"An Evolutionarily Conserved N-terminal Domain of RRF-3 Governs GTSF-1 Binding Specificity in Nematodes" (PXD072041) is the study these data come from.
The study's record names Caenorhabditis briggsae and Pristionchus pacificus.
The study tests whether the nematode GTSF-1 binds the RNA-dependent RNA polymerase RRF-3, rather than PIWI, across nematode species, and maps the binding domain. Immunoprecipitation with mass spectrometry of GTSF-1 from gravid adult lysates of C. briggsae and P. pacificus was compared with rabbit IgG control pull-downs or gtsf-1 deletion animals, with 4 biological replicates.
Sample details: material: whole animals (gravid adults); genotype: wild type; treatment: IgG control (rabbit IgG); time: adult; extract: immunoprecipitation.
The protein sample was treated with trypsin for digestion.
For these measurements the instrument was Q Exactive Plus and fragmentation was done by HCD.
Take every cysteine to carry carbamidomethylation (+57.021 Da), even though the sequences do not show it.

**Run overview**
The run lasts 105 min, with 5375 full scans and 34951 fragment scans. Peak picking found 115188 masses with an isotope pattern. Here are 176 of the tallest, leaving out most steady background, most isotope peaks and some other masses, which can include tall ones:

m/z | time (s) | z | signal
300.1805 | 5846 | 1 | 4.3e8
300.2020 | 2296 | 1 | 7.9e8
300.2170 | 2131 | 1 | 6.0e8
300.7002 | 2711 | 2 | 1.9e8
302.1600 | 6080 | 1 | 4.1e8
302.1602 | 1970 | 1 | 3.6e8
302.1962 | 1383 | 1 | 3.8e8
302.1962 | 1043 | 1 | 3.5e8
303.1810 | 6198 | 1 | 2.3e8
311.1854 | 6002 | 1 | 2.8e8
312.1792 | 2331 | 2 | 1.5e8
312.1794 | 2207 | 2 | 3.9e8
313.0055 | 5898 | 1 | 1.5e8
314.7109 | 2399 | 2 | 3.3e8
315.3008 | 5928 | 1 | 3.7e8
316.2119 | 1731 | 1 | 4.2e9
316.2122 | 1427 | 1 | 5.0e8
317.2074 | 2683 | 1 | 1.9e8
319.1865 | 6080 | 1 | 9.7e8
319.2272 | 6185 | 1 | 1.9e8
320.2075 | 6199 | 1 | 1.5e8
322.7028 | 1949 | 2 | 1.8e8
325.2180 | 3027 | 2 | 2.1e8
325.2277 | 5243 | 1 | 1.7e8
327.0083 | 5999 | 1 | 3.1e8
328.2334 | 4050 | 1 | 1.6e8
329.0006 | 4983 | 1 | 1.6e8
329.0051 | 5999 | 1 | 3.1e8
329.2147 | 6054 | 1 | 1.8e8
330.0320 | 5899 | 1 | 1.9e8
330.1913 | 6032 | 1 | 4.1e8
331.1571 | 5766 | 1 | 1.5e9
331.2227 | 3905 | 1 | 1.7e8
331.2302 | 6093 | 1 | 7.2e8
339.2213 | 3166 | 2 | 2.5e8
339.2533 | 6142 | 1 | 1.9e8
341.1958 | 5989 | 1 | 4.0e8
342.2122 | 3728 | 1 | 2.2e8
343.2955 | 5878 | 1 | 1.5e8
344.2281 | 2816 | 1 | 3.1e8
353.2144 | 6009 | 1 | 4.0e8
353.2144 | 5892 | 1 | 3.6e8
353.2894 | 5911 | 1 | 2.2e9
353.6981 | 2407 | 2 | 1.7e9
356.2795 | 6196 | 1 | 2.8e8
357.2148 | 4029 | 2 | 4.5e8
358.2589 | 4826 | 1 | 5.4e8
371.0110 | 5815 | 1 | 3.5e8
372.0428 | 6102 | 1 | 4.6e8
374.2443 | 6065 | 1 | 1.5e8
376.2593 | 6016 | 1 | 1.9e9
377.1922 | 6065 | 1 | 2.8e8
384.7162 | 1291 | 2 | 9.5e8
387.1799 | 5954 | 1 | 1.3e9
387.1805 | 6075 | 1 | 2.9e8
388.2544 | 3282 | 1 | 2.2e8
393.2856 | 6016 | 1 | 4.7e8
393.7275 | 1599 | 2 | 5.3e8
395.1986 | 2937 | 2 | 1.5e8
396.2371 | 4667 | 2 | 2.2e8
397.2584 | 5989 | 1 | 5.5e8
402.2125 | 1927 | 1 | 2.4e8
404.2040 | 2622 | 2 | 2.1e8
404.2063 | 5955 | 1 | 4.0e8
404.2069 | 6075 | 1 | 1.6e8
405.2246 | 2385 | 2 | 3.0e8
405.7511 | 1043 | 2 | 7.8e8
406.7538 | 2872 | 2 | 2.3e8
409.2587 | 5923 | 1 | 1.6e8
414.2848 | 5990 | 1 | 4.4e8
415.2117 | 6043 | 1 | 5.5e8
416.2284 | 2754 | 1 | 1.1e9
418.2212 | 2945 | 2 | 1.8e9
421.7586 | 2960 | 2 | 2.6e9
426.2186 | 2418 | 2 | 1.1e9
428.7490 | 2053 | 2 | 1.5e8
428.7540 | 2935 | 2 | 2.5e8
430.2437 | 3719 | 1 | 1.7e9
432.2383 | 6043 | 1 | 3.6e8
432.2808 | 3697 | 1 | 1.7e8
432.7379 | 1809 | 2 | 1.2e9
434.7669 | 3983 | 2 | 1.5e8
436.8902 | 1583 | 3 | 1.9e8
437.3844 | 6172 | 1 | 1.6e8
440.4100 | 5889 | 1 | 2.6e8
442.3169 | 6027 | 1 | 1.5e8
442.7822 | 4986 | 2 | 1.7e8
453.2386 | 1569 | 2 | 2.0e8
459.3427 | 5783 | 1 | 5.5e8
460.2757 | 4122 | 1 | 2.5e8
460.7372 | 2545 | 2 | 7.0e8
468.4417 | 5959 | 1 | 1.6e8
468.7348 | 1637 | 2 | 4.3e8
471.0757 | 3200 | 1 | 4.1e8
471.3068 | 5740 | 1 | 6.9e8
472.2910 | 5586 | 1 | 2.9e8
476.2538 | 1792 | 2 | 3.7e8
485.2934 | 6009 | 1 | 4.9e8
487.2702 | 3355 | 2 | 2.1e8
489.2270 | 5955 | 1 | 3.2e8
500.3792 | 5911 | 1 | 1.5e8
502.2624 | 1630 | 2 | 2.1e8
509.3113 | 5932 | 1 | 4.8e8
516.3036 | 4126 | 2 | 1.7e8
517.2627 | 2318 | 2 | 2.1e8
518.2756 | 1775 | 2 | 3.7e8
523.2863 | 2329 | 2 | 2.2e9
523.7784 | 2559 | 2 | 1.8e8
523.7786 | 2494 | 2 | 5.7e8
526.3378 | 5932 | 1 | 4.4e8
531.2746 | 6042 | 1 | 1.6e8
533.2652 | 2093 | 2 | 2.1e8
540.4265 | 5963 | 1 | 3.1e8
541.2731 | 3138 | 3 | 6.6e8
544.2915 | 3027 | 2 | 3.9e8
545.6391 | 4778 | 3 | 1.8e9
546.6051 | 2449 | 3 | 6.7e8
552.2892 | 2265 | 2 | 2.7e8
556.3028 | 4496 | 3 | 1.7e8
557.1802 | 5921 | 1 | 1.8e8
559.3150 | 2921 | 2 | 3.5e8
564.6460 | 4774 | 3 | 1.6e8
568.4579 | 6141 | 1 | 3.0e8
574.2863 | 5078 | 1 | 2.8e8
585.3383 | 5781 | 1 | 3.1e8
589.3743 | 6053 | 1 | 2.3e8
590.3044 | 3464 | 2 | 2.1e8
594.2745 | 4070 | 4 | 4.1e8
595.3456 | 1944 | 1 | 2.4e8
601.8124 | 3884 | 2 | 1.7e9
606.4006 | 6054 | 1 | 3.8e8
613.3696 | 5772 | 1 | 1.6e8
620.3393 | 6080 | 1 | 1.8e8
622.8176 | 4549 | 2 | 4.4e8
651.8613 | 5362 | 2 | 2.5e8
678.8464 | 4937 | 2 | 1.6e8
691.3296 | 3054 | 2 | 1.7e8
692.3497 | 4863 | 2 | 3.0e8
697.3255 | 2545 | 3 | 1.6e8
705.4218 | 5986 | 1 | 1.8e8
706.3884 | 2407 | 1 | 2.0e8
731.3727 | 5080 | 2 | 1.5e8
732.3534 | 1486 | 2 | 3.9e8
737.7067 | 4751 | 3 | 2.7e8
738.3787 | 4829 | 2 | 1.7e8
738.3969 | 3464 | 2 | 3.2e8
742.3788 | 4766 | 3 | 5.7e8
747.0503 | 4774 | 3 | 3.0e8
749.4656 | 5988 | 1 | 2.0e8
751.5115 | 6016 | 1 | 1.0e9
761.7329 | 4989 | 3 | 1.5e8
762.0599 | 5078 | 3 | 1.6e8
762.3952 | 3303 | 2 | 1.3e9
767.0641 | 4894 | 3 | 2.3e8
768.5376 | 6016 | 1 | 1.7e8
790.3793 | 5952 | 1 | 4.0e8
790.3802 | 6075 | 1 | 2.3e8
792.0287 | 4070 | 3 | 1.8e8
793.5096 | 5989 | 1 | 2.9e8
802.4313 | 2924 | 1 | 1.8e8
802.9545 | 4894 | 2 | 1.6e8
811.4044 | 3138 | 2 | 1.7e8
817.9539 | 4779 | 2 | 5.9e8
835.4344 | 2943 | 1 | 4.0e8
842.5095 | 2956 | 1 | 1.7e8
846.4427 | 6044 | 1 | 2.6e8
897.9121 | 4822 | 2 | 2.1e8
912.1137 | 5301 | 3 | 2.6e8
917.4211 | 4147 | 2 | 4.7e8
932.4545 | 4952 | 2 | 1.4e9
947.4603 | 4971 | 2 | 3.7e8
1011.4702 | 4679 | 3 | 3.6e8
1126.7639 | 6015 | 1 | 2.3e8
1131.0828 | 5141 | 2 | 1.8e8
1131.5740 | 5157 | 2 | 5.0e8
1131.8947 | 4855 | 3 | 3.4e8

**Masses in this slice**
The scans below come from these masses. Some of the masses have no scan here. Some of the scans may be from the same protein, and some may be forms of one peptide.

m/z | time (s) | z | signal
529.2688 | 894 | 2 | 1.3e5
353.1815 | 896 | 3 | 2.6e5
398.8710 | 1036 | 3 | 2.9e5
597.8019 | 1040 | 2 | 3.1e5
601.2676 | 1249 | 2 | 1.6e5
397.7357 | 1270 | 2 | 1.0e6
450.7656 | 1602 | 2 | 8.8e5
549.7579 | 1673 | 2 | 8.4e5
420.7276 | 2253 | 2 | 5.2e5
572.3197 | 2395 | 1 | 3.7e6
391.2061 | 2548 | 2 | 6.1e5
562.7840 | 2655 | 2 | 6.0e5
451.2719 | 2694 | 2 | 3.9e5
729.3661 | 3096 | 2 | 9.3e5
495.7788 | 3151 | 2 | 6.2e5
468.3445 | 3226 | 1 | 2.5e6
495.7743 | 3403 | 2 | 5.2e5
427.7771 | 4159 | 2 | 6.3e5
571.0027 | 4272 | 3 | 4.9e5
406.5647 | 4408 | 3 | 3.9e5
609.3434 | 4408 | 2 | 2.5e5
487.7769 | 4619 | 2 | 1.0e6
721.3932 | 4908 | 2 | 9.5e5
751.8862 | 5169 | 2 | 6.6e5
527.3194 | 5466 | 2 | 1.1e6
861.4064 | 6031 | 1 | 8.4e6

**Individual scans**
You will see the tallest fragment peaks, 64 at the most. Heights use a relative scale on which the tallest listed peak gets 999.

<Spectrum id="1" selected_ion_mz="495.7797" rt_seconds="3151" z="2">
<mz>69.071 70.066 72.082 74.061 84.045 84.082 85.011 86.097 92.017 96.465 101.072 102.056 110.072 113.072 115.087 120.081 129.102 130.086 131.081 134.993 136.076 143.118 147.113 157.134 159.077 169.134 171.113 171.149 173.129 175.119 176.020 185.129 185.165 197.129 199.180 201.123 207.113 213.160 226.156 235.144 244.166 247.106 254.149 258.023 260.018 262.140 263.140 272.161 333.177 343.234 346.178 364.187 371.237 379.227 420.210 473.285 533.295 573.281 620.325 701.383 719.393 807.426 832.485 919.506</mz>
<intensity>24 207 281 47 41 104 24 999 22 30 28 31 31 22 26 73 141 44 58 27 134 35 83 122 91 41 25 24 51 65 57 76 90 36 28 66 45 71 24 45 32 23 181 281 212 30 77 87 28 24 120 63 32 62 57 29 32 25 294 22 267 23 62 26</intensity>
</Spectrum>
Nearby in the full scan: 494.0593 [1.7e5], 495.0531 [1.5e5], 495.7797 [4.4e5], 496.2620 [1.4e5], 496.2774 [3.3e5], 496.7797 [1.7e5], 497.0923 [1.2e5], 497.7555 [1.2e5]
Leading candidate: ASIVSLSADK
ID confidence: 99%
Protein: Sec-12 (WBGene00275388, A0A2A6BG30, Pristionchus pacificus)
Marked peaks: 72.08 [immonium V], 84.08 [immonium K-17], 86.10 [immonium L/I], 129.10 [y1-18], 130.09 [y1-17], 131.08 [a2], 147.11 [y1], 159.08 [b2], 173.13 [internal SI-28], 185.17 [internal IV-28], 201.12 [internal SI], 213.16 [internal IV], 244.17 [a3], 254.15 [b3-18], 262.14 [y2], 272.16 [b3], 333.18 [y3], 420.21 [y4], 533.30 [y5], 620.33 [y6], 701.38 [y7-18], 719.39 [y7], 832.49 [y8], 919.51 [y9]

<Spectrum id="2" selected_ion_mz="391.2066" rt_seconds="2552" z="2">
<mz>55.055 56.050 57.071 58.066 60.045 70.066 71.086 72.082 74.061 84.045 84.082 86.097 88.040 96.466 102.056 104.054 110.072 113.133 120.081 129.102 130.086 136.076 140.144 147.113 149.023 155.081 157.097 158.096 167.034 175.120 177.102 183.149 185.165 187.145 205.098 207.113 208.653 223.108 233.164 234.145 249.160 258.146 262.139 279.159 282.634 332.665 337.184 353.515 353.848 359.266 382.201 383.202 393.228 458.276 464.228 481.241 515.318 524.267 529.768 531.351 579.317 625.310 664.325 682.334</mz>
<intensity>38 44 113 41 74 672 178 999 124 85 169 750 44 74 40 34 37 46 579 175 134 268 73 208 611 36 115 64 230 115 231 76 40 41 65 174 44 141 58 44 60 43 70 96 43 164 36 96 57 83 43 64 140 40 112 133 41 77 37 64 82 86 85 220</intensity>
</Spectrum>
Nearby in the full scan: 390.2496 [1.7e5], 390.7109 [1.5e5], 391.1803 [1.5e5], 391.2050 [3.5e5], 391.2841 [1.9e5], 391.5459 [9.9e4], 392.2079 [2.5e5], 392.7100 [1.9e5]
Leading candidate: VGTMFAR
ID confidence: 98%
Protein: Alh-13 (WBGene00109891, A0A2A6CV51, Pristionchus pacificus)
Marked peaks: 72.08 [immonium V], 74.06 [immonium T], 104.05 [immonium M], 120.08 [immonium F], 129.10 [a2], 157.10 [b2], 175.12 [y1], 258.15 [b3], 332.67 [y6-18^2], 382.20 [precursor-18^2], 393.23 [y3], 524.27 [y4], 625.31 [y5], 664.33 [y6-18], 682.33 [y6]

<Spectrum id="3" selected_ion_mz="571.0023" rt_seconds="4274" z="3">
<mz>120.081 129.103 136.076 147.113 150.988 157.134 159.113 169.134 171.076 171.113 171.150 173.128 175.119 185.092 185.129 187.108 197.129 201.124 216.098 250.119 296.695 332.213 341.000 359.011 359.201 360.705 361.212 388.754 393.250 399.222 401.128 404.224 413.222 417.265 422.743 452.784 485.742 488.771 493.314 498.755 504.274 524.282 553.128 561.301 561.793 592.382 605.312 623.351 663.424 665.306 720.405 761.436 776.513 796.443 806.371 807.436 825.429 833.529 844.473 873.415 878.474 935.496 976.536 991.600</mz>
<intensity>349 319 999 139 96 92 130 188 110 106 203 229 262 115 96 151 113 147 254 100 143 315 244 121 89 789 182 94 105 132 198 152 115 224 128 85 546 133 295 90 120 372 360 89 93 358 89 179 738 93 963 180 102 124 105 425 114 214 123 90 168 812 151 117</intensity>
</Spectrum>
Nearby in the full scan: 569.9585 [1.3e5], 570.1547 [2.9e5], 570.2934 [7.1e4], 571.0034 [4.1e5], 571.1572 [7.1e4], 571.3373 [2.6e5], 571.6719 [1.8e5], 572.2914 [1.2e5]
Leading candidate: KAPPVVAIGASPVYSVR
ID confidence: 99%
Protein: Sec-12 (WBGene00275388, A0A2A6BG30, Pristionchus pacificus)
Marked peaks: 136.08 [immonium Y], 157.13 [internal AI-28], 159.11 [internal SV-28], 169.13 [internal PV-28], 171.11 [internal VA], 175.12 [y1], 185.09 [internal SP], 185.13 [internal AI], 187.11 [internal SV], 197.13 [internal PV], 216.10 [internal GAS], 296.70 [b6^2], 332.21 [b7^2], 360.71 [y6^2], 388.75 [b8^2], 393.25 [internal PPVV], 404.22 [y7^2], 417.27 [b9^2], 452.78 [b10^2], 493.31 [b5], 524.28 [y4], 592.38 [b6], 623.35 [y5], 663.42 [b7], 720.41 [y6], 776.51 [b8], 807.44 [y7], 833.53 [b9], 878.47 [y8], 935.50 [y9], 991.60 [b11]

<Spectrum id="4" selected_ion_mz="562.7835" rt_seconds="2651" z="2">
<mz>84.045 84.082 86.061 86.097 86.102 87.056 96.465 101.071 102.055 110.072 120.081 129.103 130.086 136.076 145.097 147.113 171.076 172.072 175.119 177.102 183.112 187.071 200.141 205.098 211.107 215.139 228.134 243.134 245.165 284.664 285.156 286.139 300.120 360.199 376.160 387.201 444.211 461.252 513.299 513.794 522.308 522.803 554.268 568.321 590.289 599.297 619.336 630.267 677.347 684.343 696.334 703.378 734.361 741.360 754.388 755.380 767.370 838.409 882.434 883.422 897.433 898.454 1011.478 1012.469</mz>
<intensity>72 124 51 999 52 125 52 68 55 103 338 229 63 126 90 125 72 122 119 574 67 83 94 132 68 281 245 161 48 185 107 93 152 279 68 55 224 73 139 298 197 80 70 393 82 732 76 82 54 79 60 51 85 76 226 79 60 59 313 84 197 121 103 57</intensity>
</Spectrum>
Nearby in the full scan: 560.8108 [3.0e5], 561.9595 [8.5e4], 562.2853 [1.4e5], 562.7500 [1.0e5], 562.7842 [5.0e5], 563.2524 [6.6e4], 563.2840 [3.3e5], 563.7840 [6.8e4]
Leading candidate: INYDASLNSK
ID confidence: 90%
Protein: DNA replication licensing factor MCM2 (WBGene00204739, A0A2A6BYN8, Pristionchus pacificus)
Marked peaks: 84.08 [immonium K-17], 86.10 [immonium L/I], 87.06 [immonium N], 129.10 [y1-18], 130.09 [y1-17], 136.08 [immonium Y], 147.11 [y1], 200.14 [a2], 211.11 [b2-17], 228.13 [b2], 554.27 [precursor-17^2], 619.34 [y6], 734.36 [y7], 897.43 [y8], 1011.48 [y9]

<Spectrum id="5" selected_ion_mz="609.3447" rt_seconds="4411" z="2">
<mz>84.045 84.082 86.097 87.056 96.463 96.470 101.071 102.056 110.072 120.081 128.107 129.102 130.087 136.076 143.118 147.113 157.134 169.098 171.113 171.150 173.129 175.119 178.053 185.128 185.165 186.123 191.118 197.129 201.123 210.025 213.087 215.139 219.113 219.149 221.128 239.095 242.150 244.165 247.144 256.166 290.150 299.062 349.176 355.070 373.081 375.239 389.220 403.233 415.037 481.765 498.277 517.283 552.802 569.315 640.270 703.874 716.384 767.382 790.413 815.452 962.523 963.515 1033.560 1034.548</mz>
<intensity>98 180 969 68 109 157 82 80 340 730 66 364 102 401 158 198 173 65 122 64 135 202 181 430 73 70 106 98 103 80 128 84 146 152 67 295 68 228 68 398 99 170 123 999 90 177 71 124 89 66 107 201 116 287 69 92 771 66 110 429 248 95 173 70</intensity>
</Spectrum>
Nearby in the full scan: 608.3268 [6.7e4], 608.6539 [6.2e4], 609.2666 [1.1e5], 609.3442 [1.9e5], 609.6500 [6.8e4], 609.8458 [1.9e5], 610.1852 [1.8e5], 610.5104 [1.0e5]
Leading candidate: LAAFVFASHVR
ID confidence: 99%
Protein: DNA replication licensing factor MCM2 (WBGene00204739, A0A2A6BYN8, Pristionchus pacificus)
Marked peaks: 86.10 [immonium L/I], 110.07 [immonium H], 120.08 [immonium F], 157.13 [a2], 175.12 [y1], 185.13 [b2], 191.12 [internal AF-28], 219.11 [internal AF], 219.15 [internal FV-28], 247.14 [internal FV], 256.17 [b3], 290.15 [internal AAF], 375.24 [a4], 389.22 [internal AAFV], 403.23 [b4], 481.77 [y8^2], 498.28 [y4], 517.28 [y9^2], 552.80 [y10^2], 569.32 [y5], 716.38 [y6], 815.45 [y7], 962.52 [y8], 1033.56 [y9]

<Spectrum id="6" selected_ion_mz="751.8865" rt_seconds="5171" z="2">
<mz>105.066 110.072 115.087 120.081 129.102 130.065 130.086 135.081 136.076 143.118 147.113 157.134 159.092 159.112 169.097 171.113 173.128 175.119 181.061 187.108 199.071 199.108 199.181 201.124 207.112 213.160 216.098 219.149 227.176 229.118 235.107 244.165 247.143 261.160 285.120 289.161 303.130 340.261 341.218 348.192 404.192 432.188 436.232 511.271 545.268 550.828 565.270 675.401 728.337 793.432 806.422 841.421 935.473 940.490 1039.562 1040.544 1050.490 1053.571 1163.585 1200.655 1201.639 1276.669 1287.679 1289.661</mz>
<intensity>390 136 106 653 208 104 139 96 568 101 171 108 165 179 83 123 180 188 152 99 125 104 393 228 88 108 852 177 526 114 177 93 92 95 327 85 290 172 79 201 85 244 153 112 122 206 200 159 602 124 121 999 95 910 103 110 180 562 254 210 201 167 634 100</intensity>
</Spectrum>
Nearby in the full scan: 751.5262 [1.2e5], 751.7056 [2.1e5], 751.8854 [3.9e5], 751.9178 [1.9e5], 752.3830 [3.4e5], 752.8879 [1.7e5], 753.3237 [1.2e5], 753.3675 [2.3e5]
Leading candidate: SQSFLVIYEFNR
ID confidence: 99%
Protein: Sec-12 (WBGene00275388, A0A2A6BG30, Pristionchus pacificus)
Marked peaks: 120.08 [immonium F], 136.08 [immonium Y], 175.12 [y1], 199.07 [b2-17], 207.11 [internal SF-28], 213.16 [internal LV], 216.10 [b2], 235.11 [internal SF], 261.16 [internal FL], 285.12 [b3-18], 289.16 [y2], 303.13 [b3], 348.19 [internal SFL], 432.19 [b4-18], 436.23 [y3], 545.27 [b5-18], 565.27 [y4], 728.34 [y5], 841.42 [y6], 940.49 [y7], 1053.57 [y8], 1287.68 [y10]

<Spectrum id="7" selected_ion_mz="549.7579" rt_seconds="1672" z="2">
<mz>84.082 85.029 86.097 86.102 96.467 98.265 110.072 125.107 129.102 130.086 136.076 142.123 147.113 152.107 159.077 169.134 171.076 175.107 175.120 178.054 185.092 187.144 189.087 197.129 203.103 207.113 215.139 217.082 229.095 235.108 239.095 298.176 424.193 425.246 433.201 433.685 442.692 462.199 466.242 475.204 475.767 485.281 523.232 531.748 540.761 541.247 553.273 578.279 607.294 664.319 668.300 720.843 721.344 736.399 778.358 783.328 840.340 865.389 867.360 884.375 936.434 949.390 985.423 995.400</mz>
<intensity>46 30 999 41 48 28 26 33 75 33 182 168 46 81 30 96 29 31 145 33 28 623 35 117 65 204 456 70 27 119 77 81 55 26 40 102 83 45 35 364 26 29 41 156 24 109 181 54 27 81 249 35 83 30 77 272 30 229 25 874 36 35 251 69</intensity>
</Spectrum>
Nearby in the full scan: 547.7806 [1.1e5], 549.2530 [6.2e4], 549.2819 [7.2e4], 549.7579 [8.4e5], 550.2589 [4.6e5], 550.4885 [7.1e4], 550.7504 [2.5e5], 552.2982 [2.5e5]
Leading candidate: LTTDDSYQR
ID confidence: 99%
Protein: Sec-12 (WBGene00275388, A0A2A6BG30, Pristionchus pacificus)
Marked peaks: 86.10 [immonium L/I], 136.08 [immonium Y], 175.11 [internal TT-28], 175.12 [y1], 185.09 [internal TT-18], 187.14 [a2], 189.09 [internal TD-28], 197.13 [b2-18], 203.10 [internal TT], 215.14 [b2], 217.08 [internal TD], 298.18 [b3-18], 433.69 [y7-18^2], 442.69 [y7^2], 466.24 [y3], 541.25 [precursor-17^2], 553.27 [y4], 668.30 [y5], 783.33 [y6], 884.38 [y7], 985.42 [y8]

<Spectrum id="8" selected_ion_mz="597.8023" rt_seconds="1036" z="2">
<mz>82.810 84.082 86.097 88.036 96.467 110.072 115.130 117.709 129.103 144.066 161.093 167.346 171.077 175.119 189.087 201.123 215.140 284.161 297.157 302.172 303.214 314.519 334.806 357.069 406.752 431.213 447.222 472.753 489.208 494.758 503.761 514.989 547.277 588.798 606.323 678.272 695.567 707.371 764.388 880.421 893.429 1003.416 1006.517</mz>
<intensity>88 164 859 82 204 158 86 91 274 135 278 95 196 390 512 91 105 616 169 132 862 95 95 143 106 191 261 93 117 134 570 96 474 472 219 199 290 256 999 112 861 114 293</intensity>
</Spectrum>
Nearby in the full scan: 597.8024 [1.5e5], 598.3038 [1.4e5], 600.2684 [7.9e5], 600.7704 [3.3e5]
Leading candidate: TSLEGTSTDKR
ID confidence: 99%
Protein: Let-716 protein (WBGene00118957, A0A2A6BJ01, Pristionchus pacificus)
Marked peaks: 84.08 [immonium K-17], 86.10 [immonium L/I], 161.09 [a2], 171.08 [b2-18], 175.12 [y1], 189.09 [b2], 201.12 [internal SL], 284.16 [b3-18], 302.17 [b3], 303.21 [y2], 431.21 [b4], 447.22 [y8^2], 494.76 [y9-18^2], 503.76 [y9^2], 547.28 [y10^2], 588.80 [precursor-18^2], 606.32 [y5], 707.37 [y6], 764.39 [y7], 893.43 [y8], 1006.52 [y9]

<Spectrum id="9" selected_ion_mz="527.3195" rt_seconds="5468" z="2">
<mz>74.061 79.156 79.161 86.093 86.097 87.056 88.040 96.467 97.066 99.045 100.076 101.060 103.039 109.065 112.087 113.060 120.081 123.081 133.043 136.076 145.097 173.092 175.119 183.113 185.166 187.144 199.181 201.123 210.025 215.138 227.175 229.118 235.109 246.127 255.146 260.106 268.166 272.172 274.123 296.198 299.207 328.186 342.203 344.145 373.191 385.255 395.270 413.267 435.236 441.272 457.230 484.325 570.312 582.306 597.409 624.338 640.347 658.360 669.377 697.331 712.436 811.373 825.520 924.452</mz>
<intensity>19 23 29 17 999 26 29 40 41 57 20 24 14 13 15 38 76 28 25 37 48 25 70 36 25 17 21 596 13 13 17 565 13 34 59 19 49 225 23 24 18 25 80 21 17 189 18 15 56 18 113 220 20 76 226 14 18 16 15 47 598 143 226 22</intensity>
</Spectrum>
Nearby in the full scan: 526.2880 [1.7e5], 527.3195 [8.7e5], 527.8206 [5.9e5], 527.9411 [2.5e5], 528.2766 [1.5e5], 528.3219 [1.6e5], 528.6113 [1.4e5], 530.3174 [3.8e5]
Leading candidate: DLIDLVIPR
ID confidence: 99%
Protein: Alh-13 (WBGene00109891, A0A2A6CV51, Pristionchus pacificus)
Marked peaks: 86.10 [immonium L/I], 88.04 [a1], 112.09 [immonium R-17], 175.12 [y1], 199.18 [internal LI-28], 201.12 [a2], 227.18 [internal LI], 229.12 [b2], 255.15 [y2-17], 272.17 [y2], 299.21 [y5^2], 328.19 [internal DLV], 342.20 [b3], 385.26 [y3], 413.27 [y7^2], 441.27 [internal IDLV], 457.23 [b4], 484.33 [y4], 570.31 [b5], 597.41 [y5], 669.38 [b6], 712.44 [y6], 825.52 [y7]

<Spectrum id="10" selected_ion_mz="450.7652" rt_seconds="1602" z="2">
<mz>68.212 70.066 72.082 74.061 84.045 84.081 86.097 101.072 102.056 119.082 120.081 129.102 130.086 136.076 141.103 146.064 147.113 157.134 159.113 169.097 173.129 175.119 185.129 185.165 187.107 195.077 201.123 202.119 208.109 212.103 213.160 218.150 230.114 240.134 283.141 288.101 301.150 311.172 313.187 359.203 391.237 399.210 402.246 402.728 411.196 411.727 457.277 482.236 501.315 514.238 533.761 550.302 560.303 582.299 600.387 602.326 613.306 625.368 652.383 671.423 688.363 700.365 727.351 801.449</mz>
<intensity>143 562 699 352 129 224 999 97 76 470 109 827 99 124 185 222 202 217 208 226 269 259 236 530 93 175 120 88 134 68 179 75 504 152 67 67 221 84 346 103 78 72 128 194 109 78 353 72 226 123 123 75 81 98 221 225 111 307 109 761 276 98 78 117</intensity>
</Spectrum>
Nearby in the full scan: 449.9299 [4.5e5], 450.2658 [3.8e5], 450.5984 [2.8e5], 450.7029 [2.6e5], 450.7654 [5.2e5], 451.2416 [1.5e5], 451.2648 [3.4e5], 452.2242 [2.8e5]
Leading candidate: TQAVVVQR
ID confidence: 75%
Protein: Lipase (WBGene00116062, A0A2A6C5Y6, Pristionchus pacificus), if the peptide is right
Marked peaks: 72.08 [immonium V], 74.06 [a1], 84.05 [immonium Q-17], 101.07 [immonium Q], 175.12 [y1], 202.12 [a2], 212.10 [b2-18], 230.11 [b2], 283.14 [b3-18], 301.15 [b3], 402.25 [y3], 501.32 [y4], 600.39 [y5], 671.42 [y6]

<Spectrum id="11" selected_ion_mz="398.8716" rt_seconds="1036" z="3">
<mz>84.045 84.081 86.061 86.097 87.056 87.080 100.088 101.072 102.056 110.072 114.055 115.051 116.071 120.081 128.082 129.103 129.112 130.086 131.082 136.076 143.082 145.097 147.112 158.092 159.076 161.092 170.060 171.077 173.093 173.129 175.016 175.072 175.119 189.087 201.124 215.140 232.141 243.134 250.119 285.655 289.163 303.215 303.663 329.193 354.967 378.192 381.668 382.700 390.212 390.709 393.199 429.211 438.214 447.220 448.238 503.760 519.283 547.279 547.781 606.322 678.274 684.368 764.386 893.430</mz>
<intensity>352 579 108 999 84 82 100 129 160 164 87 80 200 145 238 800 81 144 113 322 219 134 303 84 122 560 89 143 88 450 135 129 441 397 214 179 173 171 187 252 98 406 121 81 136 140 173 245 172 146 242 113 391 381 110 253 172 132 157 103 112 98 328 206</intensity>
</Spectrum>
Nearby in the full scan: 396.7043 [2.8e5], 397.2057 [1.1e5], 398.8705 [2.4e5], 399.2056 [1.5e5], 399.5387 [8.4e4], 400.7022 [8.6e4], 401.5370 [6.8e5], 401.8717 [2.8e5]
Same neutral mass as scan 8, in a different charge state and at about the same time. The peaks in common include scan 8's y1, y2, y5, y7, y8, y8^2, y9^2 and y10^2.
Leading candidate: TSLEGTSTDKR
ID confidence: 99%
Protein: Let-716 protein (WBGene00118957, A0A2A6BJ01, Pristionchus pacificus)
Marked peaks: 84.05 [immonium E-18], 84.08 [immonium K-17], 86.10 [immonium L/I], 102.06 [immonium E], 129.11 [immonium R], 131.08 [internal GT-28], 158.09 [y1-17], 159.08 [internal GT], 161.09 [a2], 171.08 [b2-18], 173.13 [internal SL-28], 175.12 [y1], 189.09 [b2], 201.12 [internal SL], 215.14 [internal LE-28], 243.13 [internal LE], 303.22 [y2], 303.66 [y5^2], 382.70 [y7^2], 393.20 [precursor-17^3], 438.21 [y8-18^2], 447.22 [y8^2], 503.76 [y9^2], 519.28 [y4], 547.28 [y10^2], 547.78 [y10^2 isotope], 606.32 [y5], 764.39 [y7], 893.43 [y8]

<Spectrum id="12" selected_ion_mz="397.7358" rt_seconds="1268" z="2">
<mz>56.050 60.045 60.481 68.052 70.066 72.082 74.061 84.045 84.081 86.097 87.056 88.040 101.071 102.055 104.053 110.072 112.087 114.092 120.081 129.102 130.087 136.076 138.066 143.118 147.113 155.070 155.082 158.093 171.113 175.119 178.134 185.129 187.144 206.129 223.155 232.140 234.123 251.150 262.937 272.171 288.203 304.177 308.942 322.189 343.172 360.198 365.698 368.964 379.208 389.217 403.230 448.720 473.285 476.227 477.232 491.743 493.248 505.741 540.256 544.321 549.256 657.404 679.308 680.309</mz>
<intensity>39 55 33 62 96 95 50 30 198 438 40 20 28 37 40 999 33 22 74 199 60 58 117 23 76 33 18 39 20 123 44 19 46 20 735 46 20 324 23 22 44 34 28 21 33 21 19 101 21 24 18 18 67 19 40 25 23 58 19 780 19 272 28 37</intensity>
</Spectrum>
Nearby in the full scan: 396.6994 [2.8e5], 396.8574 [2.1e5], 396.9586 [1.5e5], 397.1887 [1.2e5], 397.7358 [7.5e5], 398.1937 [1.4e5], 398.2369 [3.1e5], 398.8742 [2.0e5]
Leading candidate: HIAINAR
ID confidence: 65%
Also possible: LHAIQGR (30%)
More than one sequence is compatible with the scan.
Protein: Alh-13 (WBGene00109891, A0A2A6CV51, Pristionchus pacificus), if the peptide is right
Marked peaks (best match): 86.10 [immonium L/I], 87.06 [immonium N], 110.07 [immonium H], 112.09 [immonium R-17], 158.09 [y1-17], 175.12 [y1], 185.13 [internal IA], 223.16 [a2], 251.15 [b2], 304.18 [b3-18], 322.19 [b3], 343.17 [y3-17], 360.20 [y3], 473.29 [y4], 544.32 [y5], 657.40 [y6]

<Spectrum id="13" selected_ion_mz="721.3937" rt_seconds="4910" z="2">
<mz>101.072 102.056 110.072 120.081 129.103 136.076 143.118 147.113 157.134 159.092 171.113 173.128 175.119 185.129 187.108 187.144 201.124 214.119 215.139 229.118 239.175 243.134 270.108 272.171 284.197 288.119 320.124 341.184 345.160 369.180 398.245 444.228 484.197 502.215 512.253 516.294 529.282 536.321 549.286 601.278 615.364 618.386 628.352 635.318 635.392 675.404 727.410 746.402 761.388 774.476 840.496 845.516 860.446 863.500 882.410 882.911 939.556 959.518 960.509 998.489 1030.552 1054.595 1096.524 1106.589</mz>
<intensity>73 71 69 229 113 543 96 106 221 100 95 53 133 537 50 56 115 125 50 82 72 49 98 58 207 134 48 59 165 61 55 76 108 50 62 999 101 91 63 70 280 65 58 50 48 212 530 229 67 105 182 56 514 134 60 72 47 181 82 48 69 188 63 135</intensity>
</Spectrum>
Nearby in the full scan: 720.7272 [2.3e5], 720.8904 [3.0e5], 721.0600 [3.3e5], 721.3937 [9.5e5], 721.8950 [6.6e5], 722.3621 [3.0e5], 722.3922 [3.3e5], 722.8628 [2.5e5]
Leading candidate: ESAVDVIPQDVLR selected as M+1
ID confidence: 99%
Protein: DNA replication licensing factor MCM2 (WBGene00204739, A0A2A6BYN8, Pristionchus pacificus)
Marked peaks: 101.07 [immonium Q], 102.06 [a1], 175.12 [y1], 270.11 [b3-18], 288.12 [b3], 369.18 [b4-18], 484.20 [b5-18], 502.22 [b5], 601.28 [b6], 727.41 [y6], 840.50 [y7], 939.56 [y8], 1054.60 [y9]

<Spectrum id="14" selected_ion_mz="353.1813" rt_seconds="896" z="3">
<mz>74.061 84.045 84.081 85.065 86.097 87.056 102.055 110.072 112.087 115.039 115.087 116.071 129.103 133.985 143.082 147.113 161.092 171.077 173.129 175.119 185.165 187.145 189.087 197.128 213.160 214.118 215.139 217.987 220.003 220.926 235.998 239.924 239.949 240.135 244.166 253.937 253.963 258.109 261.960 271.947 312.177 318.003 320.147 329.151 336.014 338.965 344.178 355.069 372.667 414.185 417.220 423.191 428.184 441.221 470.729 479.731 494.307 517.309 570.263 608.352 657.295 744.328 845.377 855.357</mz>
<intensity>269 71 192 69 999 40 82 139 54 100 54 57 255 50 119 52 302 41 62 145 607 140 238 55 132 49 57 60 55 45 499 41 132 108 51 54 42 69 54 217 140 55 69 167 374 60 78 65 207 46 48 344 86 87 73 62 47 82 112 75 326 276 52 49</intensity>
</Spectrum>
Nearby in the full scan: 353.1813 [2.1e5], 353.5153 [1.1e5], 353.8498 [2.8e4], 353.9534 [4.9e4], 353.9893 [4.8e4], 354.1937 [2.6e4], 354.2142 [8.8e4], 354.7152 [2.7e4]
Leading candidate: VLTSSEEHR
ID confidence: 99%
Protein: Let-716 protein (WBGene00118957, A0A2A6BJ01, Pristionchus pacificus)
Marked peaks: 74.06 [immonium T], 84.05 [immonium E-18], 86.10 [immonium L/I], 102.06 [immonium E], 110.07 [immonium H], 112.09 [immonium R-17], 161.09 [internal TS-28], 171.08 [internal TS-18], 175.12 [y1], 185.17 [a2], 187.15 [internal LT-28], 189.09 [internal TS], 197.13 [internal LT-18], 213.16 [b2], 215.14 [internal LT], 312.18 [y2], 320.15 [y5-18^2], 329.15 [y5^2], 372.67 [y6^2], 414.19 [y7-18^2], 423.19 [y7^2], 441.22 [y3], 470.73 [y8-18^2], 479.73 [y8^2], 570.26 [y4], 657.30 [y5], 744.33 [y6], 845.38 [y7]

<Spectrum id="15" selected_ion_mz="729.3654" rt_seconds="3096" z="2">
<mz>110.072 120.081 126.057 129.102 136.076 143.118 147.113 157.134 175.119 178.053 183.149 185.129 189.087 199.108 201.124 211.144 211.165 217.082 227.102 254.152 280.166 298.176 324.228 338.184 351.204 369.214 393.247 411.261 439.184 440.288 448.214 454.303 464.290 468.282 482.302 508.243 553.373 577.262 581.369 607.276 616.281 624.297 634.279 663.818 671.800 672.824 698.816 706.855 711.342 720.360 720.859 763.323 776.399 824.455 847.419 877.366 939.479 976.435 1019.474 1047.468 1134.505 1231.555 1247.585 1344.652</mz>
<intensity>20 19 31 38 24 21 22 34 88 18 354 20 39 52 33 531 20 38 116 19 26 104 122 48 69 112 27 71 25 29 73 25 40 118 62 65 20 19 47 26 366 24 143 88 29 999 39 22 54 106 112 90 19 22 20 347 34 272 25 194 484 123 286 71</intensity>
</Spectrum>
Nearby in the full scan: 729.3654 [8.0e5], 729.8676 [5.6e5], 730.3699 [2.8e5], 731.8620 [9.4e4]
Leading candidate: IPLSAVNEGESGER
ID confidence: 99%
Protein: Let-716 protein (WBGene00118957, A0A2A6BJ01, Pristionchus pacificus)
Marked peaks: 175.12 [y1], 183.15 [a2], 189.09 [internal ES-28], 201.12 [internal LS], 211.14 [b2], 217.08 [internal ES], 280.17 [internal PLS-18], 298.18 [internal PLS], 324.23 [b3], 369.21 [internal PLSA], 393.25 [b4-18], 411.26 [b4], 439.18 [y8^2], 448.21 [y4], 454.30 [a5], 464.29 [b5-18], 468.28 [internal PLSAV], 482.30 [b5], 553.37 [a6], 577.26 [y5], 581.37 [b6], 624.30 [y12^2], 634.28 [y6], 663.82 [y13-18^2], 672.82 [y13^2], 720.36 [precursor-18^2], 720.86 [precursor-17^2], 763.32 [y7], 824.46 [b8], 877.37 [y8], 976.44 [y9], 1047.47 [y10], 1134.51 [y11], 1247.59 [y12], 1344.65 [y13]

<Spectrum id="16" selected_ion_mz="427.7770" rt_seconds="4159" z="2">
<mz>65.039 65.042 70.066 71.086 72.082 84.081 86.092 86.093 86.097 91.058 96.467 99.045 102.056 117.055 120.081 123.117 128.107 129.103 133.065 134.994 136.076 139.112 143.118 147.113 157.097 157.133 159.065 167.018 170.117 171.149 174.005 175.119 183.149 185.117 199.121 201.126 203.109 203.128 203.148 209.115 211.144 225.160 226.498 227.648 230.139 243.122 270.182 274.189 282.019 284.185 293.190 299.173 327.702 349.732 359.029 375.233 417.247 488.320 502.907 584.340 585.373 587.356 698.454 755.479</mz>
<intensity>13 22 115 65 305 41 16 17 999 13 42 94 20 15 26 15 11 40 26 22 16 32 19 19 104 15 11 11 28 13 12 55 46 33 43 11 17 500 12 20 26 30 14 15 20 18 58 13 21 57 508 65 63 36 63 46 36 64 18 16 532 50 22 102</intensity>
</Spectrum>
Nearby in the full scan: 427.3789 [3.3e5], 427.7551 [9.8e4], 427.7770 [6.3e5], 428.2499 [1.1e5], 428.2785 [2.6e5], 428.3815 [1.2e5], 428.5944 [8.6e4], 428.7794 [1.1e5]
Leading candidate: VGLPLTVR
ID confidence: 99%
Protein: Let-716 protein (WBGene00118957, A0A2A6BJ01, Pristionchus pacificus)
Marked peaks: 70.07 [immonium P], 72.08 [immonium V], 86.10 [immonium L/I], 129.10 [a2], 157.10 [b2], 175.12 [y1], 183.15 [internal LP-28], 201.13 [internal TV], 211.14 [internal LP], 270.18 [b3], 274.19 [y2], 284.19 [y5-18^2], 293.19 [y5^2], 349.73 [y6^2], 375.23 [y3], 488.32 [y4], 585.37 [y5], 698.45 [y6], 755.48 [y7]

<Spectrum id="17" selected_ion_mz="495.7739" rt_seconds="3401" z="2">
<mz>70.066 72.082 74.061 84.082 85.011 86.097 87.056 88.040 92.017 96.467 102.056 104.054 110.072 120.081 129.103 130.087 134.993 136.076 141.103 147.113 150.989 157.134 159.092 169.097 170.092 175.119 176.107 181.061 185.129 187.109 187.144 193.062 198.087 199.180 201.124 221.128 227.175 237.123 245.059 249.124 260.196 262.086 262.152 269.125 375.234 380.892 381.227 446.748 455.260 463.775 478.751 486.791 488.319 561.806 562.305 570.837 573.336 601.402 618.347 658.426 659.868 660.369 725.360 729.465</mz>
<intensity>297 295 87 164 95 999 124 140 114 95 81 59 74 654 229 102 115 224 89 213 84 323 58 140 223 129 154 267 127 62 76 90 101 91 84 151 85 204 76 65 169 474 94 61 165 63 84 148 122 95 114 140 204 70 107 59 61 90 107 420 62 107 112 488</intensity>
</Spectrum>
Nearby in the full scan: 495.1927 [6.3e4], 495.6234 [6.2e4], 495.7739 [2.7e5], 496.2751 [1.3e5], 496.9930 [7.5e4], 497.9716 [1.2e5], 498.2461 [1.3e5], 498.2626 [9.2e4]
Leading candidate: NM[Oxidation]AGLLLSR
ID confidence: 99%
Protein: Alh-13 (WBGene00109891, A0A2A6CV51, Pristionchus pacificus)
Marked peaks: 86.10 [immonium L/I], 87.06 [a1], 104.05 [immonium M], 175.12 [y1], 198.09 [b2-64], 245.06 [b2-17], 262.09 [b2], 262.15 [y2], 269.13 [b3-64], 375.23 [y3], 463.78 [precursor-64^2], 488.32 [y4], 601.40 [y5], 658.43 [y6], 729.47 [y7]

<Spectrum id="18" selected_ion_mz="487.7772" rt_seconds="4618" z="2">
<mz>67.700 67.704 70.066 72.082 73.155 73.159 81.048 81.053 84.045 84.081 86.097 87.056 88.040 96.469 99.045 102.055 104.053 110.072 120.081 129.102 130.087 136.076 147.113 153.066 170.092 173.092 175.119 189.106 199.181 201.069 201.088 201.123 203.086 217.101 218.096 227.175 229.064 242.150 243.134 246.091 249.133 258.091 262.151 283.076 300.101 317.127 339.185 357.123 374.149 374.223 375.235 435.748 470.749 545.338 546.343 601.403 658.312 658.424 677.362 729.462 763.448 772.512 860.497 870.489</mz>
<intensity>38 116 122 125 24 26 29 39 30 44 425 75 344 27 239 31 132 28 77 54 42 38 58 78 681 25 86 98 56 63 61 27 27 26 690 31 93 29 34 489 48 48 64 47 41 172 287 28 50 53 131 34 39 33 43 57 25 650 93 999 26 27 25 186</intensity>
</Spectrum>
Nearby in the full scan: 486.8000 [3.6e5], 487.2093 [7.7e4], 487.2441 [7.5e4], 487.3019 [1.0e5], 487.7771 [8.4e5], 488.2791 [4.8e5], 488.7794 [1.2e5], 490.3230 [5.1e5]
Compared with scan 17, the neutral mass is about 15.99 Da lighter. The peaks in common include that scan's y1, y2, y3, y5, y6 and y7. Moved by the same mass: scan 17's b2 to 246.09.
Leading candidate: NMAGLLLSR
ID confidence: 99%
Protein: Alh-13 (WBGene00109891, A0A2A6CV51, Pristionchus pacificus)
Marked peaks: 86.10 [immonium L/I], 87.06 [a1], 104.05 [immonium M], 175.12 [y1], 199.18 [internal LL-28], 201.12 [internal LS], 203.09 [internal MA], 218.10 [a2], 227.18 [internal LL], 229.06 [b2-17], 242.15 [internal AGL], 246.09 [b2], 262.15 [y2], 300.10 [b3-17], 317.13 [b3], 357.12 [b4-17], 374.15 [b4], 375.24 [y3], 601.40 [y5], 658.42 [y6], 729.46 [y7], 860.50 [y8]

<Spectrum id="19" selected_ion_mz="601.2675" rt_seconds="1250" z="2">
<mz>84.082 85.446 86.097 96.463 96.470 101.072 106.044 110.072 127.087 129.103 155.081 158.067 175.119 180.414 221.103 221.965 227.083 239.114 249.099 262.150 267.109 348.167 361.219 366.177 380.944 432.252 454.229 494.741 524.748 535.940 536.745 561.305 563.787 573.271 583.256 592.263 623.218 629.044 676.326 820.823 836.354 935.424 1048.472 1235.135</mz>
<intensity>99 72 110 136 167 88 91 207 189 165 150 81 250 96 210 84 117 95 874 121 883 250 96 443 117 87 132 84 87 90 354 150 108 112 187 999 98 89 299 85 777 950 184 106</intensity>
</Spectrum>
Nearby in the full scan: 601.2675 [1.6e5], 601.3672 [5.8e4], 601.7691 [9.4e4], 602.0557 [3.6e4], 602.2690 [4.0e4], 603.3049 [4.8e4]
Leading candidate: EHVCDEAVSR
ID confidence: 99%
Protein: DNA replication licensing factor MCM2 (WBGene00204739, A0A2A6BYN8, Pristionchus pacificus)
Marked peaks: 110.07 [immonium H], 175.12 [y1], 239.11 [a2], 249.10 [b2-18], 262.15 [y2], 267.11 [b2], 348.17 [b3-18], 361.22 [y3], 366.18 [b3], 432.25 [y4], 536.75 [y9^2], 561.31 [y5], 592.26 [precursor-18^2], 623.22 [b5-18], 676.33 [y6], 836.35 [y7], 935.42 [y8]

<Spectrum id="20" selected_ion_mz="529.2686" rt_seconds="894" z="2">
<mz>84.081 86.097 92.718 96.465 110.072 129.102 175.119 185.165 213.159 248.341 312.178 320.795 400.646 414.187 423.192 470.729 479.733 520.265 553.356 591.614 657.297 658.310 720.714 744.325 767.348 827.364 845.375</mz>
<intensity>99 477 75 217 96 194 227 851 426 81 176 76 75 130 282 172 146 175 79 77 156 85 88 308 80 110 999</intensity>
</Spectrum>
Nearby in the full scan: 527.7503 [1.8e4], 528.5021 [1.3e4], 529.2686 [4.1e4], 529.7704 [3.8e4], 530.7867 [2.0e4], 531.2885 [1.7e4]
Same neutral mass as scan 14, at another charge and at about the same time. Shared peaks include scan 14's b2, y1, y2, y5, y6, y7, y7^2 and y8^2.
Leading candidate: VLTSSEEHR
ID confidence: 99%
Protein: Let-716 protein (WBGene00118957, A0A2A6BJ01, Pristionchus pacificus)
Marked peaks: 86.10 [immonium L/I], 110.07 [immonium H], 175.12 [y1], 185.17 [a2], 213.16 [b2], 312.18 [y2], 414.19 [y7-18^2], 423.19 [y7^2], 470.73 [y8-18^2], 479.73 [y8^2], 520.27 [precursor-18^2], 657.30 [y5], 744.33 [y6], 827.36 [y7-18], 845.38 [y7]

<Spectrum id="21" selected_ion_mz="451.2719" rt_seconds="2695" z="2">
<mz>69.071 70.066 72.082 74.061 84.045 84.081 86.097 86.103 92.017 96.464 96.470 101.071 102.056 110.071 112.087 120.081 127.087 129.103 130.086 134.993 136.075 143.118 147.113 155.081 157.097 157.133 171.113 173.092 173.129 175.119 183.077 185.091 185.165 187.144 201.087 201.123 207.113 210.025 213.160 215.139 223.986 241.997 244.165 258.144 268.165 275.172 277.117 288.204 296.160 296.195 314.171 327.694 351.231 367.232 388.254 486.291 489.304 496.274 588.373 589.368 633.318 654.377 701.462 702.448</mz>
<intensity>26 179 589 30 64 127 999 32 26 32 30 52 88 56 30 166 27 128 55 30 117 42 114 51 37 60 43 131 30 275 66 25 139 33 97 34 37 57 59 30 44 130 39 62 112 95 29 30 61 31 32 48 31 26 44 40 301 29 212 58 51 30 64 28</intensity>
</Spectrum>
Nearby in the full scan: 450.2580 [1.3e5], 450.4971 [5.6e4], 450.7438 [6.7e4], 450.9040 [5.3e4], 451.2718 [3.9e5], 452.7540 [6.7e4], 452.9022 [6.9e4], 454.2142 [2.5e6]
Leading candidate: EAIVTIQK
ID confidence: 99%
Protein: Lipase (WBGene00116062, A0A2A6C5Y6, Pristionchus pacificus)
Marked peaks: 72.08 [immonium V], 74.06 [immonium T], 84.05 [immonium E-18], 84.08 [immonium K-17], 86.10 [immonium L/I], 101.07 [immonium Q], 102.06 [a1], 129.10 [y1-18], 130.09 [y1-17], 147.11 [y1], 173.09 [a2], 173.13 [internal VT-28], 183.08 [b2-18], 185.17 [internal IV-28], 187.14 [internal TI-28], 201.09 [b2], 201.12 [internal VT], 213.16 [internal IV], 215.14 [internal TI], 258.14 [y2-17], 275.17 [y2], 296.16 [b3-18], 314.17 [b3], 351.23 [y6^2], 388.25 [y3], 489.30 [y4], 496.27 [b5-18], 588.37 [y5], 701.46 [y6]

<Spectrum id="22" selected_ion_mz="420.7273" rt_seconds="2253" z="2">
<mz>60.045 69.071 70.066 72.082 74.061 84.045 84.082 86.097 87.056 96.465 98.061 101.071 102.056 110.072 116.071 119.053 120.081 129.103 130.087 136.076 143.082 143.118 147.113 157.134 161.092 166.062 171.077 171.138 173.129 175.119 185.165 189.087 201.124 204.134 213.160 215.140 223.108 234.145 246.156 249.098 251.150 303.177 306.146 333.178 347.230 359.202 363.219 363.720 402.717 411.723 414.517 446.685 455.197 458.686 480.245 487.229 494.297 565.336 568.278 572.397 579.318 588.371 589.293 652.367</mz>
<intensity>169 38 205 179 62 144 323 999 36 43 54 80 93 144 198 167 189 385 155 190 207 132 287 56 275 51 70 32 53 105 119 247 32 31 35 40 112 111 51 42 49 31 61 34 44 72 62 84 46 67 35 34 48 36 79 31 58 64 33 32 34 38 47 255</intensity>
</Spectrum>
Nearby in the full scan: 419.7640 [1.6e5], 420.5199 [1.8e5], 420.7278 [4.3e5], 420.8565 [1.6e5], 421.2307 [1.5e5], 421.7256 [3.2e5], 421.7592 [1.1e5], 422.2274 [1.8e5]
Leading candidate: STSAFLSK
ID confidence: 95%
Protein: Let-716 protein (WBGene00118957, A0A2A6BJ01, Pristionchus pacificus)
Marked peaks: 60.05 [a1], 74.06 [immonium T], 84.08 [immonium K-17], 86.10 [immonium L/I], 120.08 [immonium F], 129.10 [y1-18], 130.09 [y1-17], 147.11 [y1], 161.09 [a2], 171.08 [b2-18], 173.13 [internal LS-28], 189.09 [b2], 201.12 [internal LS], 234.15 [y2], 306.15 [internal SAF], 347.23 [y3], 411.72 [precursor-18^2], 494.30 [y4], 565.34 [y5], 589.29 [b6-18], 652.37 [y6]

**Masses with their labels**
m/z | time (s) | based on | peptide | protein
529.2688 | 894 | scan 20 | VLTSSEEHR | Let-716 protein (A0A2A6BJ01)
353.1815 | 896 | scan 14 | VLTSSEEHR | Let-716 protein (A0A2A6BJ01)
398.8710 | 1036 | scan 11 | TSLEGTSTDKR | Let-716 protein (A0A2A6BJ01)
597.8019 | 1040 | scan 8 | TSLEGTSTDKR | Let-716 protein (A0A2A6BJ01)
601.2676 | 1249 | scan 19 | EHVCDEAVSR | DNA replication licensing factor MCM2 (A0A2A6BYN8)
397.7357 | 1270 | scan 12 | HIAINAR (uncertain) | Alh-13 (A0A2A6CV51), if the peptide is right
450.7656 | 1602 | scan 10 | TQAVVVQR (uncertain) | Lipase (A0A2A6C5Y6), if the peptide is right
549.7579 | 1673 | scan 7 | LTTDDSYQR | Sec-12 (A0A2A6BG30)
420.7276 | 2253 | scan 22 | STSAFLSK | Let-716 protein (A0A2A6BJ01)
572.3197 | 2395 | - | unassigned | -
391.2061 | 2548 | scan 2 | VGTMFAR | Alh-13 (A0A2A6CV51)
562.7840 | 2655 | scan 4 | INYDASLNSK | DNA replication licensing factor MCM2 (A0A2A6BYN8)
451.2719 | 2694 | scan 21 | EAIVTIQK | Lipase (A0A2A6C5Y6)
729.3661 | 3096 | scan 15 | IPLSAVNEGESGER | Let-716 protein (A0A2A6BJ01)
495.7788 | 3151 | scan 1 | ASIVSLSADK | Sec-12 (A0A2A6BG30)
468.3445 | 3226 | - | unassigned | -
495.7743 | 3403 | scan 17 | NM[Oxidation]AGLLLSR | Alh-13 (A0A2A6CV51)
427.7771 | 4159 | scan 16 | VGLPLTVR | Let-716 protein (A0A2A6BJ01)
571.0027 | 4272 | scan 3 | KAPPVVAIGASPVYSVR | Sec-12 (A0A2A6BG30)
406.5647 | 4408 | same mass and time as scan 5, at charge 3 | LAAFVFASHVR | DNA replication licensing factor MCM2 (A0A2A6BYN8)
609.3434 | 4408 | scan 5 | LAAFVFASHVR | DNA replication licensing factor MCM2 (A0A2A6BYN8)
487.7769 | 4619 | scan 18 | NMAGLLLSR | Alh-13 (A0A2A6CV51)
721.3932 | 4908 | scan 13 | ESAVDVIPQDVLR selected as M+1 | DNA replication licensing factor MCM2 (A0A2A6BYN8)
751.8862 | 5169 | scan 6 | SQSFLVIYEFNR | Sec-12 (A0A2A6BG30)
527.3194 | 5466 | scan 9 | DLIDLVIPR | Alh-13 (A0A2A6CV51)
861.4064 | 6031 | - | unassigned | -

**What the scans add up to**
- Scans 1, 3, 6 and 7: 4 peptides of Sec-12 (WBGene00275388, A0A2A6BG30, Pristionchus pacificus). These scans cover residues 8-24, 136-144, 271-282 and 378-387 of its 427 residues.
- Scans 2, 9, 17 and 18: 3 peptides of Alh-13 (WBGene00109891, A0A2A6CV51, Pristionchus pacificus). These scans cover residues 352-358, 395-403 and 557-565 of its 638 residues. Scan 12 may belong here too.
- Scans 4, 5, 13 and 19: 4 peptides of DNA replication licensing factor MCM2 (WBGene00204739, A0A2A6BYN8, Pristionchus pacificus). These scans cover residues 110-119, 332-341, 586-596 and 618-630 of its 817 residues.
- Scans 8, 11, 14, 15, 16, 20 and 22: 5 peptides of Let-716 protein (WBGene00118957, A0A2A6BJ01, Pristionchus pacificus). These scans cover residues 203-210, 221-228, 392-402, 499-507 and 753-766 of its 881 residues.